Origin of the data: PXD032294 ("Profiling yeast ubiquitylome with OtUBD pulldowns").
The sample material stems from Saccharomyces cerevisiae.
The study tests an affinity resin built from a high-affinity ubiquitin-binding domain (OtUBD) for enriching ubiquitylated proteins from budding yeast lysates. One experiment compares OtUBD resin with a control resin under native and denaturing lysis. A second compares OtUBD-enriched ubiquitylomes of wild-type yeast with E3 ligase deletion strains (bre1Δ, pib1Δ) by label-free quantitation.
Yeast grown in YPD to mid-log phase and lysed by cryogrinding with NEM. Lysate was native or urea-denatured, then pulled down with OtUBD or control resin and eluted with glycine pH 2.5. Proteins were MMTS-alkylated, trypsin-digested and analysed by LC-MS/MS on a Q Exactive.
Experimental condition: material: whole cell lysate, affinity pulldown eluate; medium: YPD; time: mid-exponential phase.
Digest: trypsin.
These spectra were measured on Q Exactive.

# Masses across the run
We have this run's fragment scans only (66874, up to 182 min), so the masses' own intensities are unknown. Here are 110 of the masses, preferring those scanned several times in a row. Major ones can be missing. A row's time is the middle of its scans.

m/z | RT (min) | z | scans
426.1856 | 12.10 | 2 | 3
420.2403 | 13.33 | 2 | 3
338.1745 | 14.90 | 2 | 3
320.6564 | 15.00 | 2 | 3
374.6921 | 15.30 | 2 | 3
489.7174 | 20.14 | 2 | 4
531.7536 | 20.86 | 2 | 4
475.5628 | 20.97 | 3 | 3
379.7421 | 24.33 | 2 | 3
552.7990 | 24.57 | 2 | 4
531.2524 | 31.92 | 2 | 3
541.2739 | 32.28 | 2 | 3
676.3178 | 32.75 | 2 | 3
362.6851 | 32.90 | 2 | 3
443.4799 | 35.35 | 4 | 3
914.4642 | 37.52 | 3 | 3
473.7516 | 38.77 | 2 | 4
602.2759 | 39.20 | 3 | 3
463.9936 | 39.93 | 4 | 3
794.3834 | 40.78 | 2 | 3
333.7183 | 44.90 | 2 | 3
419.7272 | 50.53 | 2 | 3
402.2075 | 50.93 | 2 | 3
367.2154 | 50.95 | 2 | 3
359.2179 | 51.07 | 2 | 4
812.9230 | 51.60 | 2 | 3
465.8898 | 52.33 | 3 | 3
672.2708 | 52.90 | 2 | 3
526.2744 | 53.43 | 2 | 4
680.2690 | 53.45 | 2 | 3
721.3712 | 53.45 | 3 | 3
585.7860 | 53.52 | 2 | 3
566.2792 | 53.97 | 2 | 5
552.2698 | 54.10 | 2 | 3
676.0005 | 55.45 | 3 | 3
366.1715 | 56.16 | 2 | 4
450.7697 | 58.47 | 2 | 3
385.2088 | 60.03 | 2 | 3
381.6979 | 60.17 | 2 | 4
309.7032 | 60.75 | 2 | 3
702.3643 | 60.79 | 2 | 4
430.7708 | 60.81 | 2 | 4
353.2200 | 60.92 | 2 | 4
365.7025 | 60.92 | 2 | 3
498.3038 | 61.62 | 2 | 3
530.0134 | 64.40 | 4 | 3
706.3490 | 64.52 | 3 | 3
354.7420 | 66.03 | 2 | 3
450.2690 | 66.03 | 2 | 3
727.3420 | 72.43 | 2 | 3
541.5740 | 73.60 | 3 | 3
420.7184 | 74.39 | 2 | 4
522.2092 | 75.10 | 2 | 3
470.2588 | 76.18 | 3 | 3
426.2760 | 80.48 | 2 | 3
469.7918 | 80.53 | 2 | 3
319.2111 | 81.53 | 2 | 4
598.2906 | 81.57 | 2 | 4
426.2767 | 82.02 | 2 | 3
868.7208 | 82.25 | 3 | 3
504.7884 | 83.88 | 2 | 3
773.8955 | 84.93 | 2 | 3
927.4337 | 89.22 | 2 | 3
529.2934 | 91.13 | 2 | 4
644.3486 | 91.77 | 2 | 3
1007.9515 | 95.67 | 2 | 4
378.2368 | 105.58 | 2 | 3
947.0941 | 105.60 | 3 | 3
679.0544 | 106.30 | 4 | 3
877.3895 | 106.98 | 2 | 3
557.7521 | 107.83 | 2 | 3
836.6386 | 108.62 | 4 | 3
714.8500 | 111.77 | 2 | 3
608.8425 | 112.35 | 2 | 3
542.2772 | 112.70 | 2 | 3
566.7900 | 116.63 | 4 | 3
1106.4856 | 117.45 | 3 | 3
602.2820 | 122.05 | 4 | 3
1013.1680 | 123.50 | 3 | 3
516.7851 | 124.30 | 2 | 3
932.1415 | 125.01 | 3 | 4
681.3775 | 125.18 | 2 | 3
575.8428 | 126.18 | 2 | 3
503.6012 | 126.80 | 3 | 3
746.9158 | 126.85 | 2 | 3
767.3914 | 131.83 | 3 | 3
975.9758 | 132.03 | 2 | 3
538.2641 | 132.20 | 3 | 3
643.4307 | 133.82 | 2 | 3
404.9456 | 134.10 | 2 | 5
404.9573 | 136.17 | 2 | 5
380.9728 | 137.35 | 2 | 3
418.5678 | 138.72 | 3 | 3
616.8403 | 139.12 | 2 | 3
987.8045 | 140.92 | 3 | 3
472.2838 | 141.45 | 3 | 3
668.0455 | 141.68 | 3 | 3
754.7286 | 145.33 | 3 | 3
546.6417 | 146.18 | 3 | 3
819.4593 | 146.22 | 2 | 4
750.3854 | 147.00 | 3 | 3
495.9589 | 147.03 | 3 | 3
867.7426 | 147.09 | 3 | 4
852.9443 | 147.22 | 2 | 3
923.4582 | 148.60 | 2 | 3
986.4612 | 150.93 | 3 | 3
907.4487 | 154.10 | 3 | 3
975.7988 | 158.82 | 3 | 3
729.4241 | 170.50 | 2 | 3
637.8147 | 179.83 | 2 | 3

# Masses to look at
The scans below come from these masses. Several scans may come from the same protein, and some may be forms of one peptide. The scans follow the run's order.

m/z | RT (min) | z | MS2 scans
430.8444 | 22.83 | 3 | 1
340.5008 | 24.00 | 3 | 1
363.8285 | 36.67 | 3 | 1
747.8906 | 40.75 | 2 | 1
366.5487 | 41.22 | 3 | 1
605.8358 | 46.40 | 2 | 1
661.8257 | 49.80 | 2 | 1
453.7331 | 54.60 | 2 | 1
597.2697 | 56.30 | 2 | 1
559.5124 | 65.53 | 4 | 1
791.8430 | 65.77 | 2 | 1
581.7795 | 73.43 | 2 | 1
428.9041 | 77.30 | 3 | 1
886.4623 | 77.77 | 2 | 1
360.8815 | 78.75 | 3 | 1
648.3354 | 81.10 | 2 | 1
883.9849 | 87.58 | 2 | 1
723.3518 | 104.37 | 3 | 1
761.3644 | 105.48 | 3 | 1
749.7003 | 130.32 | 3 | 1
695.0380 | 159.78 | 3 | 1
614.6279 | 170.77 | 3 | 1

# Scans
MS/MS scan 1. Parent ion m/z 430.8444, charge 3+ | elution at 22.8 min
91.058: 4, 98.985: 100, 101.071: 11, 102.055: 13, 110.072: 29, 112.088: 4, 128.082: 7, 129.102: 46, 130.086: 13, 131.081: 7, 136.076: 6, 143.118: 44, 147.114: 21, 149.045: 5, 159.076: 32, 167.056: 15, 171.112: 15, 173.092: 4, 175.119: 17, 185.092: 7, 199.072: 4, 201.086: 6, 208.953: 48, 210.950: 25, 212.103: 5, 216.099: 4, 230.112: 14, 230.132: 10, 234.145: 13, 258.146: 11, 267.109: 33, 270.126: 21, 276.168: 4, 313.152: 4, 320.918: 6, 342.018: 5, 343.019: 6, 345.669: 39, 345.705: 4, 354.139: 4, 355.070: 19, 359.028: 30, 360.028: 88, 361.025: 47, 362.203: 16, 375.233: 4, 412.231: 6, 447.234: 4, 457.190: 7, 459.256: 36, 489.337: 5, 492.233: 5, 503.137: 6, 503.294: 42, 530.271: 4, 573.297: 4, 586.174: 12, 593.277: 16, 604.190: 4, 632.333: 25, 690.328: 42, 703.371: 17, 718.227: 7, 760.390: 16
Peptide call: HESC(+45.99)TNNPSQK
Confidence: high
Could also be: none
Matched peaks: {"147.114": "y1", "362.203": "y3", "459.256": "y4", "230.132": "y4++", "573.297": "y5", "267.109": "b2", "354.139": "b3", "503.137": "b4", "604.190": "b5", "718.227": "b6", "129.102": "y1-H2O", "130.086": "y1-NH3", "258.146": "y2-NH3", "173.092": "y3-NH3++", "586.174": "b5-H2O", "101.071": "imm(Q)", "102.055": "imm(E)", "110.072": "imm(H)"}

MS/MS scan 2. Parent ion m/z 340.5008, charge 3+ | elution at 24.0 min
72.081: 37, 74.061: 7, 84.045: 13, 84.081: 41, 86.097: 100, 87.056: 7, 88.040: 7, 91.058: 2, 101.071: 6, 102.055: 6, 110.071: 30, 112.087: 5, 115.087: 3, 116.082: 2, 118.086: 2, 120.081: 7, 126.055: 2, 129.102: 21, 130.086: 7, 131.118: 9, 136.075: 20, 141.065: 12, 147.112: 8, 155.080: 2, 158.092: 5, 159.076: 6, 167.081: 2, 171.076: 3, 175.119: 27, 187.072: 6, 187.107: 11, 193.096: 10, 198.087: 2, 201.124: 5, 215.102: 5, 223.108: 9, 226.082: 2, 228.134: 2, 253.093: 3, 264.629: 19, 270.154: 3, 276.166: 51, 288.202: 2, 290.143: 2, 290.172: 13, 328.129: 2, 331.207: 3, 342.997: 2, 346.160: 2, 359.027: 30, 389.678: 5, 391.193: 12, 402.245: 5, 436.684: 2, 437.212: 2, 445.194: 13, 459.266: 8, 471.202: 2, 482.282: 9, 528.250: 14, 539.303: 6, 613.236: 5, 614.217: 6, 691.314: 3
Peptide call: LQSYHDTR
Confidence: high
Could also be: none
Matched peaks: {"175.119": "y1", "276.166": "y2", "391.193": "y3", "528.250": "y4", "264.629": "y4++", "691.314": "y5", "346.160": "y5++", "389.678": "y6++", "158.092": "y1-NH3", "445.194": "y7-NH3++", "253.093": "int(HD)", "74.061": "imm(T)", "84.045": "imm(Q-NH3)", "86.097": "imm(L/I)", "88.040": "imm(D)", "101.071": "imm(Q)", "110.071": "imm(H)", "112.087": "imm(R-NH3)", "136.075": "imm(Y)"}

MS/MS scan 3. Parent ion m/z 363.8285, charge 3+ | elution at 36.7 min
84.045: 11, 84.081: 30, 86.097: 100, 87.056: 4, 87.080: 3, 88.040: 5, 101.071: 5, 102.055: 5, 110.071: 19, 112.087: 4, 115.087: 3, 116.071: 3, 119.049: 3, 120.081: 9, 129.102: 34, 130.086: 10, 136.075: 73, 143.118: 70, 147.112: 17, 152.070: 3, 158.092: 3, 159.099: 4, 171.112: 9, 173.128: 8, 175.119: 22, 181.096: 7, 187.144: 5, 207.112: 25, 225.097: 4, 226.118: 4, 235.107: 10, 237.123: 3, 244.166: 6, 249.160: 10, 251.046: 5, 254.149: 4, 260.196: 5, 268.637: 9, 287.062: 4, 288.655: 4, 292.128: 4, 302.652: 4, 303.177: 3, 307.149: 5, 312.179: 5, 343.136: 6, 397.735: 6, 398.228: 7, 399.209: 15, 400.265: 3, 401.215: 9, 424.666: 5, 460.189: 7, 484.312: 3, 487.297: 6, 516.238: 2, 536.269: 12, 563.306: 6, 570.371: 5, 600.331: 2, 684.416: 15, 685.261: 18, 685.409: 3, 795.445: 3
Peptide call: GIAYC(+45.99)HSHR
Confidence: high
Could also be: none
Matched peaks: {"175.119": "y1", "312.179": "y2", "399.209": "y3", "536.269": "y4", "268.637": "y4++", "685.261": "y5", "343.136": "y5++", "424.666": "y6++", "460.189": "y7++", "171.112": "b2", "158.092": "y1-NH3", "143.118": "a2", "207.112": "int(AY-CO)", "225.097": "int(HS)", "235.107": "int(AY)", "287.062": "int(C(+45.99)H)", "86.097": "imm(L/I)", "110.071": "imm(H)", "112.087": "imm(R-NH3)", "136.075": "imm(Y)"}

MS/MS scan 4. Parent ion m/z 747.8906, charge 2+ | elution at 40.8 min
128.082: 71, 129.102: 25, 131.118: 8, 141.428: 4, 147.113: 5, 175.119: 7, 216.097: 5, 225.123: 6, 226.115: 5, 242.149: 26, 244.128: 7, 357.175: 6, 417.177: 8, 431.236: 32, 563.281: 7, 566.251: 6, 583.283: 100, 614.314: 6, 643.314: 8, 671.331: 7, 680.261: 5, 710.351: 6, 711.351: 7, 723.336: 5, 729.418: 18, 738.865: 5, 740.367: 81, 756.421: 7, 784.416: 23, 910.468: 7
Peptide call: no peptide assigned

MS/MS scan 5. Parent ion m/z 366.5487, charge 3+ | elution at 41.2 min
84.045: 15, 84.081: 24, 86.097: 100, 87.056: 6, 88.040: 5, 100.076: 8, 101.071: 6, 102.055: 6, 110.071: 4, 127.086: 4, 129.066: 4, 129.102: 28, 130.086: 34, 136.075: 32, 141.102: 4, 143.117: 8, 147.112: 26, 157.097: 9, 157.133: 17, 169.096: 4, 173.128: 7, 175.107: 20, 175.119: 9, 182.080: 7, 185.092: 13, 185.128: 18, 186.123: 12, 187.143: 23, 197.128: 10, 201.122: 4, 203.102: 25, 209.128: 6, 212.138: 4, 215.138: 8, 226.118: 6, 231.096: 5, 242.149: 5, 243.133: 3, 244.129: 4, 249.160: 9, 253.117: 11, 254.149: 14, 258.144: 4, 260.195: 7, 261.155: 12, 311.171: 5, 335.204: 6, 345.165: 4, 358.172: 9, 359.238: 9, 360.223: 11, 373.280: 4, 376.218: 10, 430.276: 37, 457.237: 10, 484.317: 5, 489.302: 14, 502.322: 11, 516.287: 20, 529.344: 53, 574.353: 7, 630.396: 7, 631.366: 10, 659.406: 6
Peptide call: VNVPWEIIK
Confidence: low
Could also be: none
Matched peaks: {"147.112": "y1", "260.195": "y2", "373.280": "y3", "187.143": "y3++", "502.322": "y4", "129.102": "y1-H2O", "130.086": "y1-NH3", "186.123": "a2", "311.171": "int(NVP)", "84.045": "imm(E-H2O)", "84.081": "imm(K-NH3)", "86.097": "imm(L/I)", "87.056": "imm(N)", "102.055": "imm(E)"}

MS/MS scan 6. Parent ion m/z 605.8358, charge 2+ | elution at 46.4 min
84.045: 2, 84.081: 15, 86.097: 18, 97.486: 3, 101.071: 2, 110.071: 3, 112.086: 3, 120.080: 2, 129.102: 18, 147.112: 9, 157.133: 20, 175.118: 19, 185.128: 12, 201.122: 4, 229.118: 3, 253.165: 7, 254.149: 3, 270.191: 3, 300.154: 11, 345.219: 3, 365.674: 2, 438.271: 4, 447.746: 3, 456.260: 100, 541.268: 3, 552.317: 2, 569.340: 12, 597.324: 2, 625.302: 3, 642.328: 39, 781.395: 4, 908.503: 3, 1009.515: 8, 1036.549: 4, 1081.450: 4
Peptide call: ALDLRPGQGQR
Confidence: high
Could also be: none
Matched peaks: {"175.118": "y1", "642.328": "y6", "456.260": "y8++", "185.128": "b2", "300.154": "b3", "569.340": "b5", "1036.549": "b10", "625.302": "y6-NH3", "781.395": "y7-NH3", "447.746": "y8-NH3++", "1009.515": "y9-NH3", "552.317": "b5-NH3", "157.133": "a2", "597.324": "prec-NH3++", "201.122": "int(LD-CO)", "229.118": "int(LD)", "270.191": "int(LR)", "84.045": "imm(Q-NH3)", "86.097": "imm(L/I)", "101.071": "imm(Q)", "112.086": "imm(R-NH3)"}

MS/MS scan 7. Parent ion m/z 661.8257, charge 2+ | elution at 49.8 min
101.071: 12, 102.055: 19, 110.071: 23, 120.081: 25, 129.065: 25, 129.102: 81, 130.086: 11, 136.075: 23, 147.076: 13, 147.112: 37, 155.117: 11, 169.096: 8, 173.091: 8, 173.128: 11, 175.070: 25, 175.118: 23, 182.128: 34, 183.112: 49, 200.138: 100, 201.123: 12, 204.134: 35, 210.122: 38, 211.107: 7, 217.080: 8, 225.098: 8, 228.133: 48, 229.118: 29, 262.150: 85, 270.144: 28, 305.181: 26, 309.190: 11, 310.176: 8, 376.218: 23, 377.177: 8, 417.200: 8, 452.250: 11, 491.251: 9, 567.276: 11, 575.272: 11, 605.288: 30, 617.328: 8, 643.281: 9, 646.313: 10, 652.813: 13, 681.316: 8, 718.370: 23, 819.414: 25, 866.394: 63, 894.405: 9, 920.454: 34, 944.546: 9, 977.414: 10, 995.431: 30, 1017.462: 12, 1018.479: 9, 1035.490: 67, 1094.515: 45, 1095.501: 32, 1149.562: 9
Peptide call: SSIDTTINDTQK
Confidence: high
Could also be: none
Matched peaks: {"147.112": "y1", "376.218": "y3", "491.251": "y4", "819.414": "y7", "920.454": "y8", "1035.490": "y9", "175.070": "b2", "605.288": "b6", "718.370": "b7", "129.102": "y1-H2O", "130.086": "y1-NH3", "1018.479": "y9-NH3", "270.144": "b3-H2O", "147.076": "a2", "652.813": "prec-H2O++", "101.071": "imm(Q)"}

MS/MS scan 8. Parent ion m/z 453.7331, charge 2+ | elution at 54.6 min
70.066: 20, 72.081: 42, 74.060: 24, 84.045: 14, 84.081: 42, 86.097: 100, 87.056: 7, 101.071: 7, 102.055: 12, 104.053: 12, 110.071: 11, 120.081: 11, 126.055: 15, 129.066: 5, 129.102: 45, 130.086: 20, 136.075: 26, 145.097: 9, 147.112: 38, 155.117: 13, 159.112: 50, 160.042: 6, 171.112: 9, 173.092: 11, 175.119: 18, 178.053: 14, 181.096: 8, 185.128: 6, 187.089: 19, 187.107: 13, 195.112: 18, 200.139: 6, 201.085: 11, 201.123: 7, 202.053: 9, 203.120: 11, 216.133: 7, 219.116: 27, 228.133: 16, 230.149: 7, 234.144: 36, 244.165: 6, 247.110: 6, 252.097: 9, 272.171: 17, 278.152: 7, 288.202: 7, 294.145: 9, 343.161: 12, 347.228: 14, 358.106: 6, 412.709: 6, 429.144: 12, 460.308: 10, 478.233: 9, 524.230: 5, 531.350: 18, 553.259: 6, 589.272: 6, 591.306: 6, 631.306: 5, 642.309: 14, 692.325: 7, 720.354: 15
Peptide call: SVEIAMEK
Confidence: high
Could also be: none
Matched peaks: {"147.112": "y1", "478.233": "y4", "591.306": "y5", "720.354": "y6", "187.107": "b2", "631.306": "b6", "129.102": "y1-H2O", "130.086": "y1-NH3", "159.112": "a2", "72.081": "imm(V)", "84.045": "imm(E-H2O)", "84.081": "imm(K-NH3)", "86.097": "imm(L/I)", "102.055": "imm(E)", "104.053": "imm(M)"}

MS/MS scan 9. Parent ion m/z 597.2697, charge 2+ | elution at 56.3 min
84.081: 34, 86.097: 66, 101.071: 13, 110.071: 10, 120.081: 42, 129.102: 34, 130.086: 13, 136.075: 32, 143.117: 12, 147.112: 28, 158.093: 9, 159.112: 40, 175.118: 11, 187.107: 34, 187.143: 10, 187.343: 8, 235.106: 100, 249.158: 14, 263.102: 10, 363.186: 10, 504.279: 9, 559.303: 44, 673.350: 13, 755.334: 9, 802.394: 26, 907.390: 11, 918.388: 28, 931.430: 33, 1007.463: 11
Peptide call: DFEENPVSEK
Confidence: high
Could also be: none
Matched peaks: {"147.112": "y1", "363.186": "y3", "559.303": "y5", "673.350": "y6", "802.394": "y7", "931.430": "y8", "263.102": "b2", "918.388": "b8", "129.102": "y1-H2O", "130.086": "y1-NH3", "235.106": "a2", "159.112": "int(VS-CO)", "187.107": "int(VS)", "84.081": "imm(K-NH3)", "120.081": "imm(F)"}

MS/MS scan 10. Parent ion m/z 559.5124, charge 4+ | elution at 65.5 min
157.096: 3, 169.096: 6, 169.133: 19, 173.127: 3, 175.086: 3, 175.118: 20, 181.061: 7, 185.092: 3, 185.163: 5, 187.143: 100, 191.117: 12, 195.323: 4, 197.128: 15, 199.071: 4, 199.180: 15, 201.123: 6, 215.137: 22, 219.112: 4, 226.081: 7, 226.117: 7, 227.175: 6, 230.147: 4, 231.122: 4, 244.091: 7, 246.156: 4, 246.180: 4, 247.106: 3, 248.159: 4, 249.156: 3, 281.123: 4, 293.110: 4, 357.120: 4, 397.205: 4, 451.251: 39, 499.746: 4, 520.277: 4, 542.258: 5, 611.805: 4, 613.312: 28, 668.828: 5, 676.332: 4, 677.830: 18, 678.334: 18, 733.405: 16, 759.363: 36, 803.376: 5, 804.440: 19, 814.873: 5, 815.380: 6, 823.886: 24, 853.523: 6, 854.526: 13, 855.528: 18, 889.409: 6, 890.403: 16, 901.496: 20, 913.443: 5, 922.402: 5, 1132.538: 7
Peptide call: TIENMEYEGEHHASYLRR
Confidence: fairly high
Could also be: none
Matched peaks: {"175.118": "y1", "520.277": "y8++", "613.312": "y10++", "677.830": "y11++", "759.363": "y12++", "823.886": "y13++", "889.409": "y14++", "215.137": "b2", "668.828": "y11-H2O++", "814.873": "y13-H2O++", "815.380": "y13-NH3++", "197.128": "b2-H2O", "187.143": "a2", "226.081": "int(EN-H2O)", "244.091": "int(EN)", "293.110": "int(EY)", "678.334": "y11++ 13C"}

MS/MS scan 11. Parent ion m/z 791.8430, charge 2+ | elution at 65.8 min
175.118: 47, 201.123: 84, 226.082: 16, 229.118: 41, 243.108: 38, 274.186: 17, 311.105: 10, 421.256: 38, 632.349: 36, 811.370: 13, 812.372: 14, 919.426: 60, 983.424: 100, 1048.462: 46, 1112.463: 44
Peptide call: DLNQEGDDQM(+15.99)FVR
Confidence: high
Could also be: none
Matched peaks: {"175.118": "y1", "274.186": "y2", "421.256": "y3", "811.370": "y6", "983.424": "y8", "1112.463": "y9", "229.118": "b2", "632.349": "y5-CH4SO", "919.426": "y8-CH4SO", "1048.462": "y9-CH4SO", "201.123": "a2", "243.108": "int(NQ)"}

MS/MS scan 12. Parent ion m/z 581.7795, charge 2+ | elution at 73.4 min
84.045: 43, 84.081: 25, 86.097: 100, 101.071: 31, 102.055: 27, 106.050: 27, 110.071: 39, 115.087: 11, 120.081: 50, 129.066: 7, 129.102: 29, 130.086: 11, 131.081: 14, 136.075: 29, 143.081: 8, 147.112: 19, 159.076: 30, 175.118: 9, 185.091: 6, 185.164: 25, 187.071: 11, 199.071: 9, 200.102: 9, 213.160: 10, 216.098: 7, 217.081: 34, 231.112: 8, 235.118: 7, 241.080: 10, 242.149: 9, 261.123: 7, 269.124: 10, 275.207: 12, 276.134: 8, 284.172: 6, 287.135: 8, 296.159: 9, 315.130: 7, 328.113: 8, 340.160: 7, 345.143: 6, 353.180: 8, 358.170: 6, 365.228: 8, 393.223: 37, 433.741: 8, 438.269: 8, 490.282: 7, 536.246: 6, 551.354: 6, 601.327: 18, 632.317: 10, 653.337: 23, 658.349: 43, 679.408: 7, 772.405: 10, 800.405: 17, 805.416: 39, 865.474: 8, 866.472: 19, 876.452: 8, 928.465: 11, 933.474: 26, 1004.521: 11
Peptide call: AAIHPYFQES
Confidence: high
Could also be: none
Matched peaks: {"106.050": "y1", "143.081": "b2", "393.223": "b4", "490.282": "b5", "653.337": "b6", "800.405": "b7", "928.465": "b8", "217.081": "y2-H2O", "345.143": "y3-H2O", "115.087": "a2", "365.228": "a4", "536.246": "int(PYFQ)", "84.045": "imm(E-H2O)", "86.097": "imm(L/I)", "101.071": "imm(Q)", "102.055": "imm(E)", "110.071": "imm(H)", "120.081": "imm(F)", "136.075": "imm(Y)"}

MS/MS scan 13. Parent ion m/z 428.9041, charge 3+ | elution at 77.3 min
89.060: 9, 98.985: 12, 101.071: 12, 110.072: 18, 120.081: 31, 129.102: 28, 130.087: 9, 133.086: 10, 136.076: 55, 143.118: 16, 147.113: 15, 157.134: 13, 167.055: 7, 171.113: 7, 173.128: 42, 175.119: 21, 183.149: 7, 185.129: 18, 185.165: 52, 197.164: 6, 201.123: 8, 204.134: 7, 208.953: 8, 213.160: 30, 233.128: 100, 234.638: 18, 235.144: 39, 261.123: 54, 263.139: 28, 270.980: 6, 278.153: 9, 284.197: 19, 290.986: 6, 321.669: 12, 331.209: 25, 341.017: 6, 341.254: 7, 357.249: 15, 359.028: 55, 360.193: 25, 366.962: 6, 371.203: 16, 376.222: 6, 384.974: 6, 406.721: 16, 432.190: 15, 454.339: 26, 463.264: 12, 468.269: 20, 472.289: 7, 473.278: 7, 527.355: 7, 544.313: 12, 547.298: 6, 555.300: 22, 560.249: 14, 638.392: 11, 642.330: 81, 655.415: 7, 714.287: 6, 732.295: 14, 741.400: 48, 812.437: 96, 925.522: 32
Peptide call: PYVIAVSSHGVR
Confidence: fairly high
Could also be: none
Matched peaks: {"175.119": "y1", "331.209": "y3", "468.269": "y4", "234.638": "y4++", "555.300": "y5", "278.153": "y5++", "642.330": "y6", "321.669": "y6++", "741.400": "y7", "371.203": "y7++", "812.437": "y8", "406.721": "y8++", "925.522": "y9", "463.264": "y9++", "261.123": "b2", "360.193": "b3", "473.278": "b4", "544.313": "b5", "233.128": "a2", "143.118": "int(AV-CO)", "157.134": "int(IA-CO)", "171.113": "int(AV)", "185.129": "int(IA)", "185.165": "int(VI-CO)", "213.160": "int(VI)", "235.144": "int(YV-CO)", "263.139": "int(YV)", "284.197": "int(VIA)", "376.222": "int(YVI)", "110.072": "imm(H)", "136.076": "imm(Y)"}

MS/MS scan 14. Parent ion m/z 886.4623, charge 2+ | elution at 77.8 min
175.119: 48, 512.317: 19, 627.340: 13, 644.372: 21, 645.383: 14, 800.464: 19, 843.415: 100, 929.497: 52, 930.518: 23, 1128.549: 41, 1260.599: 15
Peptide call: IRLESEDEGVPSTAIR
Confidence: fairly high
Could also be: none
Matched peaks: {"175.119": "y1", "644.372": "y6", "800.464": "y8", "929.497": "y9", "1260.599": "y12", "512.317": "b4", "843.415": "b7", "1128.549": "b10", "627.340": "y6-NH3"}

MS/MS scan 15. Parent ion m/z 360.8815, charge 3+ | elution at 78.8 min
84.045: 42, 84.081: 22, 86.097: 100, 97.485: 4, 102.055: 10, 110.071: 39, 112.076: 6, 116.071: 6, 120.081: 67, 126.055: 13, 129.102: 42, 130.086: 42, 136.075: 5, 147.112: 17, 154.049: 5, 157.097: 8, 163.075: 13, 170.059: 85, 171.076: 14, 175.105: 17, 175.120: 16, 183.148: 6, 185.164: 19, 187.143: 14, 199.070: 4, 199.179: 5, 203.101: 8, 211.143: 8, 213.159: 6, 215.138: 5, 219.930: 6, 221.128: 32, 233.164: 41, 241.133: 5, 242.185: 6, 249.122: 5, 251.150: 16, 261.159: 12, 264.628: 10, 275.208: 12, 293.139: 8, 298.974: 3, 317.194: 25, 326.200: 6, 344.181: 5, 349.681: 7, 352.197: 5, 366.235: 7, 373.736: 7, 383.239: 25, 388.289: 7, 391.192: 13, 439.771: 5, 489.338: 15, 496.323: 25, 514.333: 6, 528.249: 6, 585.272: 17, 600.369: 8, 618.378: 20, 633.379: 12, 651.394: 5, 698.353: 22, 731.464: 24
Peptide call: TTFLETLKK
Confidence: high
Could also be: none
Matched peaks: {"147.112": "y1", "275.208": "y2", "388.289": "y3", "489.338": "y4", "618.378": "y5", "731.464": "y6", "366.235": "y6++", "439.771": "y7++", "203.101": "b2", "129.102": "y1-H2O", "130.086": "y1-NH3", "600.369": "y5-H2O", "175.105": "a2", "344.181": "int(LET)", "84.045": "imm(E-H2O)", "84.081": "imm(K-NH3)", "86.097": "imm(L/I)", "102.055": "imm(E)", "120.081": "imm(F)"}

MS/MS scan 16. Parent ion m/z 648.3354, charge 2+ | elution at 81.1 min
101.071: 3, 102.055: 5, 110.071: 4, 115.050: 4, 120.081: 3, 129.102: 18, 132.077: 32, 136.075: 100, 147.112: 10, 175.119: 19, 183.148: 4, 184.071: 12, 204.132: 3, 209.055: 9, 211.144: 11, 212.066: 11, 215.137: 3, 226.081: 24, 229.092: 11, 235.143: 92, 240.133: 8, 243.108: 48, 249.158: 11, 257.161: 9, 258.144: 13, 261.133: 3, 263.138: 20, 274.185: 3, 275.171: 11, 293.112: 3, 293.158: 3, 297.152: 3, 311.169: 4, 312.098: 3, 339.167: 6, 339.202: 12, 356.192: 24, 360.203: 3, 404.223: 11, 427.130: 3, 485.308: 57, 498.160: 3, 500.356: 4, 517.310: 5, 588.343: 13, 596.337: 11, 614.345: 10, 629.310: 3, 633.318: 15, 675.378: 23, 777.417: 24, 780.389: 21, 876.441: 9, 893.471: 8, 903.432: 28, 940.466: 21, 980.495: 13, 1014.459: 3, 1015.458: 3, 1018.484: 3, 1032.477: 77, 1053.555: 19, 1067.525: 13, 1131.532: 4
Peptide call: NQLYYEPLQK
Confidence: high
Could also be: none
Matched peaks: {"147.112": "y1", "275.171": "y2", "485.308": "y4", "614.345": "y5", "777.417": "y6", "940.466": "y7", "1053.555": "y8", "243.108": "b2", "356.192": "b3", "129.102": "y1-H2O", "257.161": "y2-H2O", "258.144": "y2-NH3", "596.337": "y5-H2O", "226.081": "b2-NH3", "339.167": "b3-NH3", "1131.532": "b9-H2O", "339.202": "int(PLQ)", "101.071": "imm(Q)", "102.055": "imm(E)", "136.075": "imm(Y)"}
Looks chimeric with: NNSSLFTEEVR/2 at m/z 648.31, with y1 175.119, b2 229.092, y2 274.185, y5 633.318, y6 780.389, y7 893.471, y8 980.495

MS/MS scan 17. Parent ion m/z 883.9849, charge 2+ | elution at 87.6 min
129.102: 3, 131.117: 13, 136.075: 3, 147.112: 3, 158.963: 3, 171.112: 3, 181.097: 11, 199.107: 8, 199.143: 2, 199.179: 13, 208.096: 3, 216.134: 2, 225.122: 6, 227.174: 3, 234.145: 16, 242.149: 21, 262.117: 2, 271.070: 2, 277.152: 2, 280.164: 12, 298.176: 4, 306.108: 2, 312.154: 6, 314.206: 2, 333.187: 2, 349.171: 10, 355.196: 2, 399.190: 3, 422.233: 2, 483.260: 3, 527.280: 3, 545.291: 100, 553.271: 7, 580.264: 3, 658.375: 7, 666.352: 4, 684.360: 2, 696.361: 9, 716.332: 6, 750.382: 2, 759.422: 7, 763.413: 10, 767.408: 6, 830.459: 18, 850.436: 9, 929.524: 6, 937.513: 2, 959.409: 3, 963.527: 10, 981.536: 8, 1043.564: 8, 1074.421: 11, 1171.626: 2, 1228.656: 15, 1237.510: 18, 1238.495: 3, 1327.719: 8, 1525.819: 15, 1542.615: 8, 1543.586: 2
Peptide call: IQPTVGQNVATIPVDSK
Confidence: high
Could also be: none
Matched peaks: {"147.112": "y1", "234.145": "y2", "349.171": "y3", "545.291": "y5", "658.375": "y6", "759.422": "y7", "830.459": "y8", "929.524": "y9", "1043.564": "y10", "1171.626": "y11", "1228.656": "y12", "1327.719": "y13", "1525.819": "y15", "763.413": "y15++", "242.149": "b2", "937.513": "b9", "129.102": "y1-H2O", "216.134": "y2-H2O", "527.280": "y5-H2O", "225.122": "b2-NH3", "171.112": "int(VA)", "181.097": "int(PT-H2O)", "199.107": "int(PT)", "280.164": "int(PTV-H2O)", "298.176": "int(PTV)", "312.154": "int(PVD)", "355.196": "int(PTVG)"}

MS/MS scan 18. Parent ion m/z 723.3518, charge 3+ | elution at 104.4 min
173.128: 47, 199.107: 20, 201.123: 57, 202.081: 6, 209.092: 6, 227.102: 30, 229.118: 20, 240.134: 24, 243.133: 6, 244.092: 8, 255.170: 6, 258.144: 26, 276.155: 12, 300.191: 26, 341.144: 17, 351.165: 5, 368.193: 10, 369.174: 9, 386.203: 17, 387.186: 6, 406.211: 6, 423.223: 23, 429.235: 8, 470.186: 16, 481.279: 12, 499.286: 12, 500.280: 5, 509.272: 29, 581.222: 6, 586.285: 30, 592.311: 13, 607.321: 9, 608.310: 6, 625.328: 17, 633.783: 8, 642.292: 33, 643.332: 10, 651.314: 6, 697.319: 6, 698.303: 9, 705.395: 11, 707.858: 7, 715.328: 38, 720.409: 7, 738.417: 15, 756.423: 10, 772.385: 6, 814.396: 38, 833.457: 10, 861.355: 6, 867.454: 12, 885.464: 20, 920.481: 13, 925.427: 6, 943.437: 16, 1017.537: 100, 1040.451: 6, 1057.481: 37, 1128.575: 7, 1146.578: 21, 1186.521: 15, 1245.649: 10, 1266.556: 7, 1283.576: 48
Peptide call: EKQIGSIEPENEVEYFEK
Confidence: high
Could also be: none
Matched peaks: {"276.155": "y2", "423.223": "y3", "586.285": "y4", "715.328": "y5", "814.396": "y6", "943.437": "y7", "1057.481": "y8", "1186.521": "y9", "1283.576": "y10", "642.292": "y10++", "258.144": "b2", "386.203": "b3", "499.286": "b4", "756.423": "b7", "885.464": "b8", "697.319": "y5-H2O", "698.303": "y5-NH3", "925.427": "y7-H2O", "1040.451": "y8-NH3", "1266.556": "y10-NH3", "633.783": "y10-NH3++", "240.134": "b2-H2O", "368.193": "b3-H2O", "369.174": "b3-NH3", "481.279": "b4-H2O", "625.328": "b6-H2O", "738.417": "b7-H2O", "867.454": "b8-H2O", "199.107": "int(EP-CO)", "209.092": "int(EP-H2O)", "227.102": "int(EP)", "229.118": "int(EV)", "243.133": "int(IE)", "244.092": "int(EN)", "341.144": "int(PEN)", "387.186": "int(GSIE)", "470.186": "int(EPEN)"}
Looks chimeric with: SIVEPSGALSVAGMK/2 at m/z 723.39, with b2 201.123, b3 300.191, y4 406.211, b4 429.235, y6 592.311, y7 705.395, y9 833.457, y10 920.481, y11 1017.537, y12 1146.578, y13 1245.649

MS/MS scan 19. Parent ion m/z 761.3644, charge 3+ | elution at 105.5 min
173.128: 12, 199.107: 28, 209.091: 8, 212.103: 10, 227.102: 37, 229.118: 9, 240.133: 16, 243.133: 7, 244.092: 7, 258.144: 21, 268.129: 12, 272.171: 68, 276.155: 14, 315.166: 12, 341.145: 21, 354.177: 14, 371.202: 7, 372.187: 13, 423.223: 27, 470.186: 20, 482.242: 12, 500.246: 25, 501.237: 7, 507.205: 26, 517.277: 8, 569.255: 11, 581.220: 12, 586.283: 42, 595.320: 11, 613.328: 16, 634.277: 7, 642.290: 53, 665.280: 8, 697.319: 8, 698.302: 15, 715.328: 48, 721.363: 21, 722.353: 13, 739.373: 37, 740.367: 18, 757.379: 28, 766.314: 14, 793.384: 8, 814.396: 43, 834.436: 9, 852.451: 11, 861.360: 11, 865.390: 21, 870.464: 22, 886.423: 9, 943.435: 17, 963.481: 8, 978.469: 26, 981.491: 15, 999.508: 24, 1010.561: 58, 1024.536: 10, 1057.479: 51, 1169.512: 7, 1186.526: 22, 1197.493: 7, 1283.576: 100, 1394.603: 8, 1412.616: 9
Compared with scan 18, this peptide measures about 114.04 Da heavier. Shared peaks include scan 18's y4, y5, y6, y7, y8, y9, y10 and y10++. Moved by the same mass: scan 18's b2 to 372.187, b3 to 500.246, b4 to 613.328, b7 to 870.464, b8 to 999.508.
Peptide call: EK(+114.04)QIGSIEPENEVEYFEK
Confidence: fairly high
Could also be: none
Matched peaks: {"276.155": "y2", "423.223": "y3", "586.283": "y4", "715.328": "y5", "814.396": "y6", "943.435": "y7", "1057.479": "y8", "1186.526": "y9", "1283.576": "y10", "642.290": "y10++", "1412.616": "y11", "372.187": "b2", "500.246": "b3", "613.328": "b4", "757.379": "b6", "870.464": "b7", "999.508": "b8", "258.144": "y2-H2O", "569.255": "y4-NH3", "697.319": "y5-H2O", "698.302": "y5-NH3", "1394.603": "y11-H2O", "354.177": "b2-H2O", "595.320": "b4-H2O", "739.373": "b6-H2O", "852.451": "b7-H2O", "981.491": "b8-H2O", "199.107": "int(EP-CO)", "209.091": "int(EP-H2O)", "227.102": "int(EP)", "229.118": "int(EV)", "243.133": "int(IE)", "244.092": "int(EN)", "341.145": "int(PEN)", "371.202": "int(K(+114.04)Q)", "470.186": "int(EPEN)"}

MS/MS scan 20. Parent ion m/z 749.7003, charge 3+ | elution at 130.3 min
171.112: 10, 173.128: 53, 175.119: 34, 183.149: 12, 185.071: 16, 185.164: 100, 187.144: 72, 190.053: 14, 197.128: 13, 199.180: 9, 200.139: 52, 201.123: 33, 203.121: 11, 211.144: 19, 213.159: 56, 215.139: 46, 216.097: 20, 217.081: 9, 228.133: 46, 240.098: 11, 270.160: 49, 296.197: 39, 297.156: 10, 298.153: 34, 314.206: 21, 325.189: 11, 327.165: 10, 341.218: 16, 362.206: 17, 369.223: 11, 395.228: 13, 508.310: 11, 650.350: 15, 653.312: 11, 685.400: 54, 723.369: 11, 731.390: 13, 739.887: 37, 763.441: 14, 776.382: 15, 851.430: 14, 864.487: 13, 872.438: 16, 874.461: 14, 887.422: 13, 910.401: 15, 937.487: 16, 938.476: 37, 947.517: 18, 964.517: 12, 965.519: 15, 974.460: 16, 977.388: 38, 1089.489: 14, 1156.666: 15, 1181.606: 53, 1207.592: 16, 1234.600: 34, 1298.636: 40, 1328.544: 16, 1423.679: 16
Peptide call: VITLFTC(+45.99)SQNELQDSM(+15.99)VKK via the M+1 peak
Confidence: fairly high
Could also be: none
Matched peaks: {"723.369": "y6", "851.430": "y7", "964.517": "y8", "1207.592": "y10", "910.401": "y15++", "213.159": "b2", "314.206": "b3", "296.197": "b3-H2O", "185.164": "a2", "965.519": "y8 13C"}

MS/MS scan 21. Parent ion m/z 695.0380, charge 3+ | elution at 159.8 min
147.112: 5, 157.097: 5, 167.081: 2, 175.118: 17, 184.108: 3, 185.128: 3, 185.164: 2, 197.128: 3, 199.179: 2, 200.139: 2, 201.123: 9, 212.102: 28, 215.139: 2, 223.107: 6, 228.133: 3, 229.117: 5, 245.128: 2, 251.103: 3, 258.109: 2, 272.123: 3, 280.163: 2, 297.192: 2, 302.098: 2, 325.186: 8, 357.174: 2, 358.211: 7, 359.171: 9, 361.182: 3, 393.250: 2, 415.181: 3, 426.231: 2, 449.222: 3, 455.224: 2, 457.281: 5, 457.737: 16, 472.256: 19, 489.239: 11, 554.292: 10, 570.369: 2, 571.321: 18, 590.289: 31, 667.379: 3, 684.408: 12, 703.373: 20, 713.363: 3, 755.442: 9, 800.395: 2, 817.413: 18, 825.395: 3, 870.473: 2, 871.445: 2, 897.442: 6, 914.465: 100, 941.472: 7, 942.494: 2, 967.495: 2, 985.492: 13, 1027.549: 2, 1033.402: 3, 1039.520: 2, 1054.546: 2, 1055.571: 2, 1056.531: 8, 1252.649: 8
Peptide call: NPFLVLADDALPNITQADR
Confidence: fairly high
Could also be: none
Matched peaks: {"175.118": "y1", "361.182": "y3", "489.239": "y4", "590.289": "y5", "703.373": "y6", "817.413": "y7", "914.465": "y8", "457.737": "y8++", "1027.549": "y9", "212.102": "b2", "359.171": "b3", "472.256": "b4", "571.321": "b5", "684.408": "b6", "755.442": "b7", "870.473": "b8", "985.492": "b9", "1056.531": "b10", "800.395": "y7-NH3", "897.442": "y8-NH3", "449.222": "y8-NH3++", "455.224": "b4-NH3", "554.292": "b5-NH3", "667.379": "b6-NH3", "967.495": "b9-H2O", "184.108": "a2", "185.128": "int(LA)", "197.128": "int(IT-H2O)", "200.139": "int(NI-CO)", "215.139": "int(IT)", "228.133": "int(NI)", "245.128": "int(PF)", "302.098": "int(ADD)", "325.186": "int(LPN)", "358.211": "int(PFL)", "415.181": "int(LADD)", "426.231": "int(PNIT)", "457.281": "int(PFLV)"}

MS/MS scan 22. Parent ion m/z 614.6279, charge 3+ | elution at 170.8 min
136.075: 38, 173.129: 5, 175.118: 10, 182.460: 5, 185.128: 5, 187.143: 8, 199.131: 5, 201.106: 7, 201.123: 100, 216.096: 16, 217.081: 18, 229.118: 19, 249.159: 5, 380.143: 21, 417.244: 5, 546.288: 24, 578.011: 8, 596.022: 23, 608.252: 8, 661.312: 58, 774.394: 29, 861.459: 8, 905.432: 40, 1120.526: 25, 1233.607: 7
Peptide call: DISEYLSQMIDELER via the M+1 peak
Confidence: high
Could also be: none
Matched peaks: {"175.118": "y1", "417.244": "y3", "546.288": "y4", "661.312": "y5", "774.394": "y6", "905.432": "y7", "1120.526": "y9", "1233.607": "y10", "229.118": "b2", "608.252": "b5", "201.123": "a2", "216.096": "int(SQ)", "217.081": "int(SE)", "380.143": "int(SEY)", "136.075": "imm(Y)"}

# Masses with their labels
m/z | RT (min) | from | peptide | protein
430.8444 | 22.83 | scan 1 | HESC(+45.99)TNNPSQK | NOT3
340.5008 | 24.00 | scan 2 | LQSYHDTR | YAT2
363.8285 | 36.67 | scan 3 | GIAYC(+45.99)HSHR | CDC28
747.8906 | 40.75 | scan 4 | unknown | -
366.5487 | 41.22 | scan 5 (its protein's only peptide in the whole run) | VNVPWEIIK (uncertain) | ORC5, if the peptide is right (rests on one peptide)
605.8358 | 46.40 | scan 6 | ALDLRPGQGQR | CDC28
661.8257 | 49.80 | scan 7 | SSIDTTINDTQK | VPS8
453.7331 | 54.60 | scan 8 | SVEIAMEK | NOT3
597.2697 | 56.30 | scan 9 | DFEENPVSEK | YAT2
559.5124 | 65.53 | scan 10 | TIENMEYEGEHHASYLRR | GNP1
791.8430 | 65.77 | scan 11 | DLNQEGDDQM(+15.99)FVR | GPA1
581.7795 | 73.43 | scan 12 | AAIHPYFQES | CDC28
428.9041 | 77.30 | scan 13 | PYVIAVSSHGVR | GNP1
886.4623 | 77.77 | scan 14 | IRLESEDEGVPSTAIR | CDC28
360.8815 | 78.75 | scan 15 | TTFLETLKK | ARL3
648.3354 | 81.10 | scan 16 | NQLYYEPLQK | RCO1
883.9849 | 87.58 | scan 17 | IQPTVGQNVATIPVDSK | ARL3
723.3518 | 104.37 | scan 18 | EKQIGSIEPENEVEYFEK | GNP1
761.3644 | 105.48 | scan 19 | EK(+114.04)QIGSIEPENEVEYFEK | GNP1
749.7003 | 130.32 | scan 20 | VITLFTC(+45.99)SQNELQDSM(+15.99)VKK via the M+1 peak | EDC3
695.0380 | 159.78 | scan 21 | NPFLVLADDALPNITQADR | YAT2
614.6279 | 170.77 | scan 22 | DISEYLSQMIDELER via the M+1 peak | NOT3

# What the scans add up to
- Scans 1, 8 and 22: 3 peptides of General negative regulator of transcription subunit 3 (NOT3, P06102). These scans cover residues 31-41, 83-90 and 123-137 of its 836 residues.
- Scans 2, 9 and 21: 3 peptides of Carnitine O-acetyltransferase YAT2 (YAT2, P40017). These scans cover residues 70-79, 84-91 and 119-137 of its 923 residues.
- Scans 3, 6, 12 and 14: 4 peptides of Cyclin-dependent kinase 1 (CDC28, P00546). These scans cover residues 25-35, 42-57, 123-131 and 289-298 of its 298 residues.
- Scans 10, 13, 18 and 19: 3 peptides of High-affinity glutamine permease (GNP1, P48813). These scans cover residues 40-57, 62-79 and 420-431 of its 663 residues.
- Scans 15 and 17: 2 peptides of ADP-ribosylation factor-like protein 3 (ARL3, Q02804). These scans cover residues 31-39 and 51-67 of its 198 residues.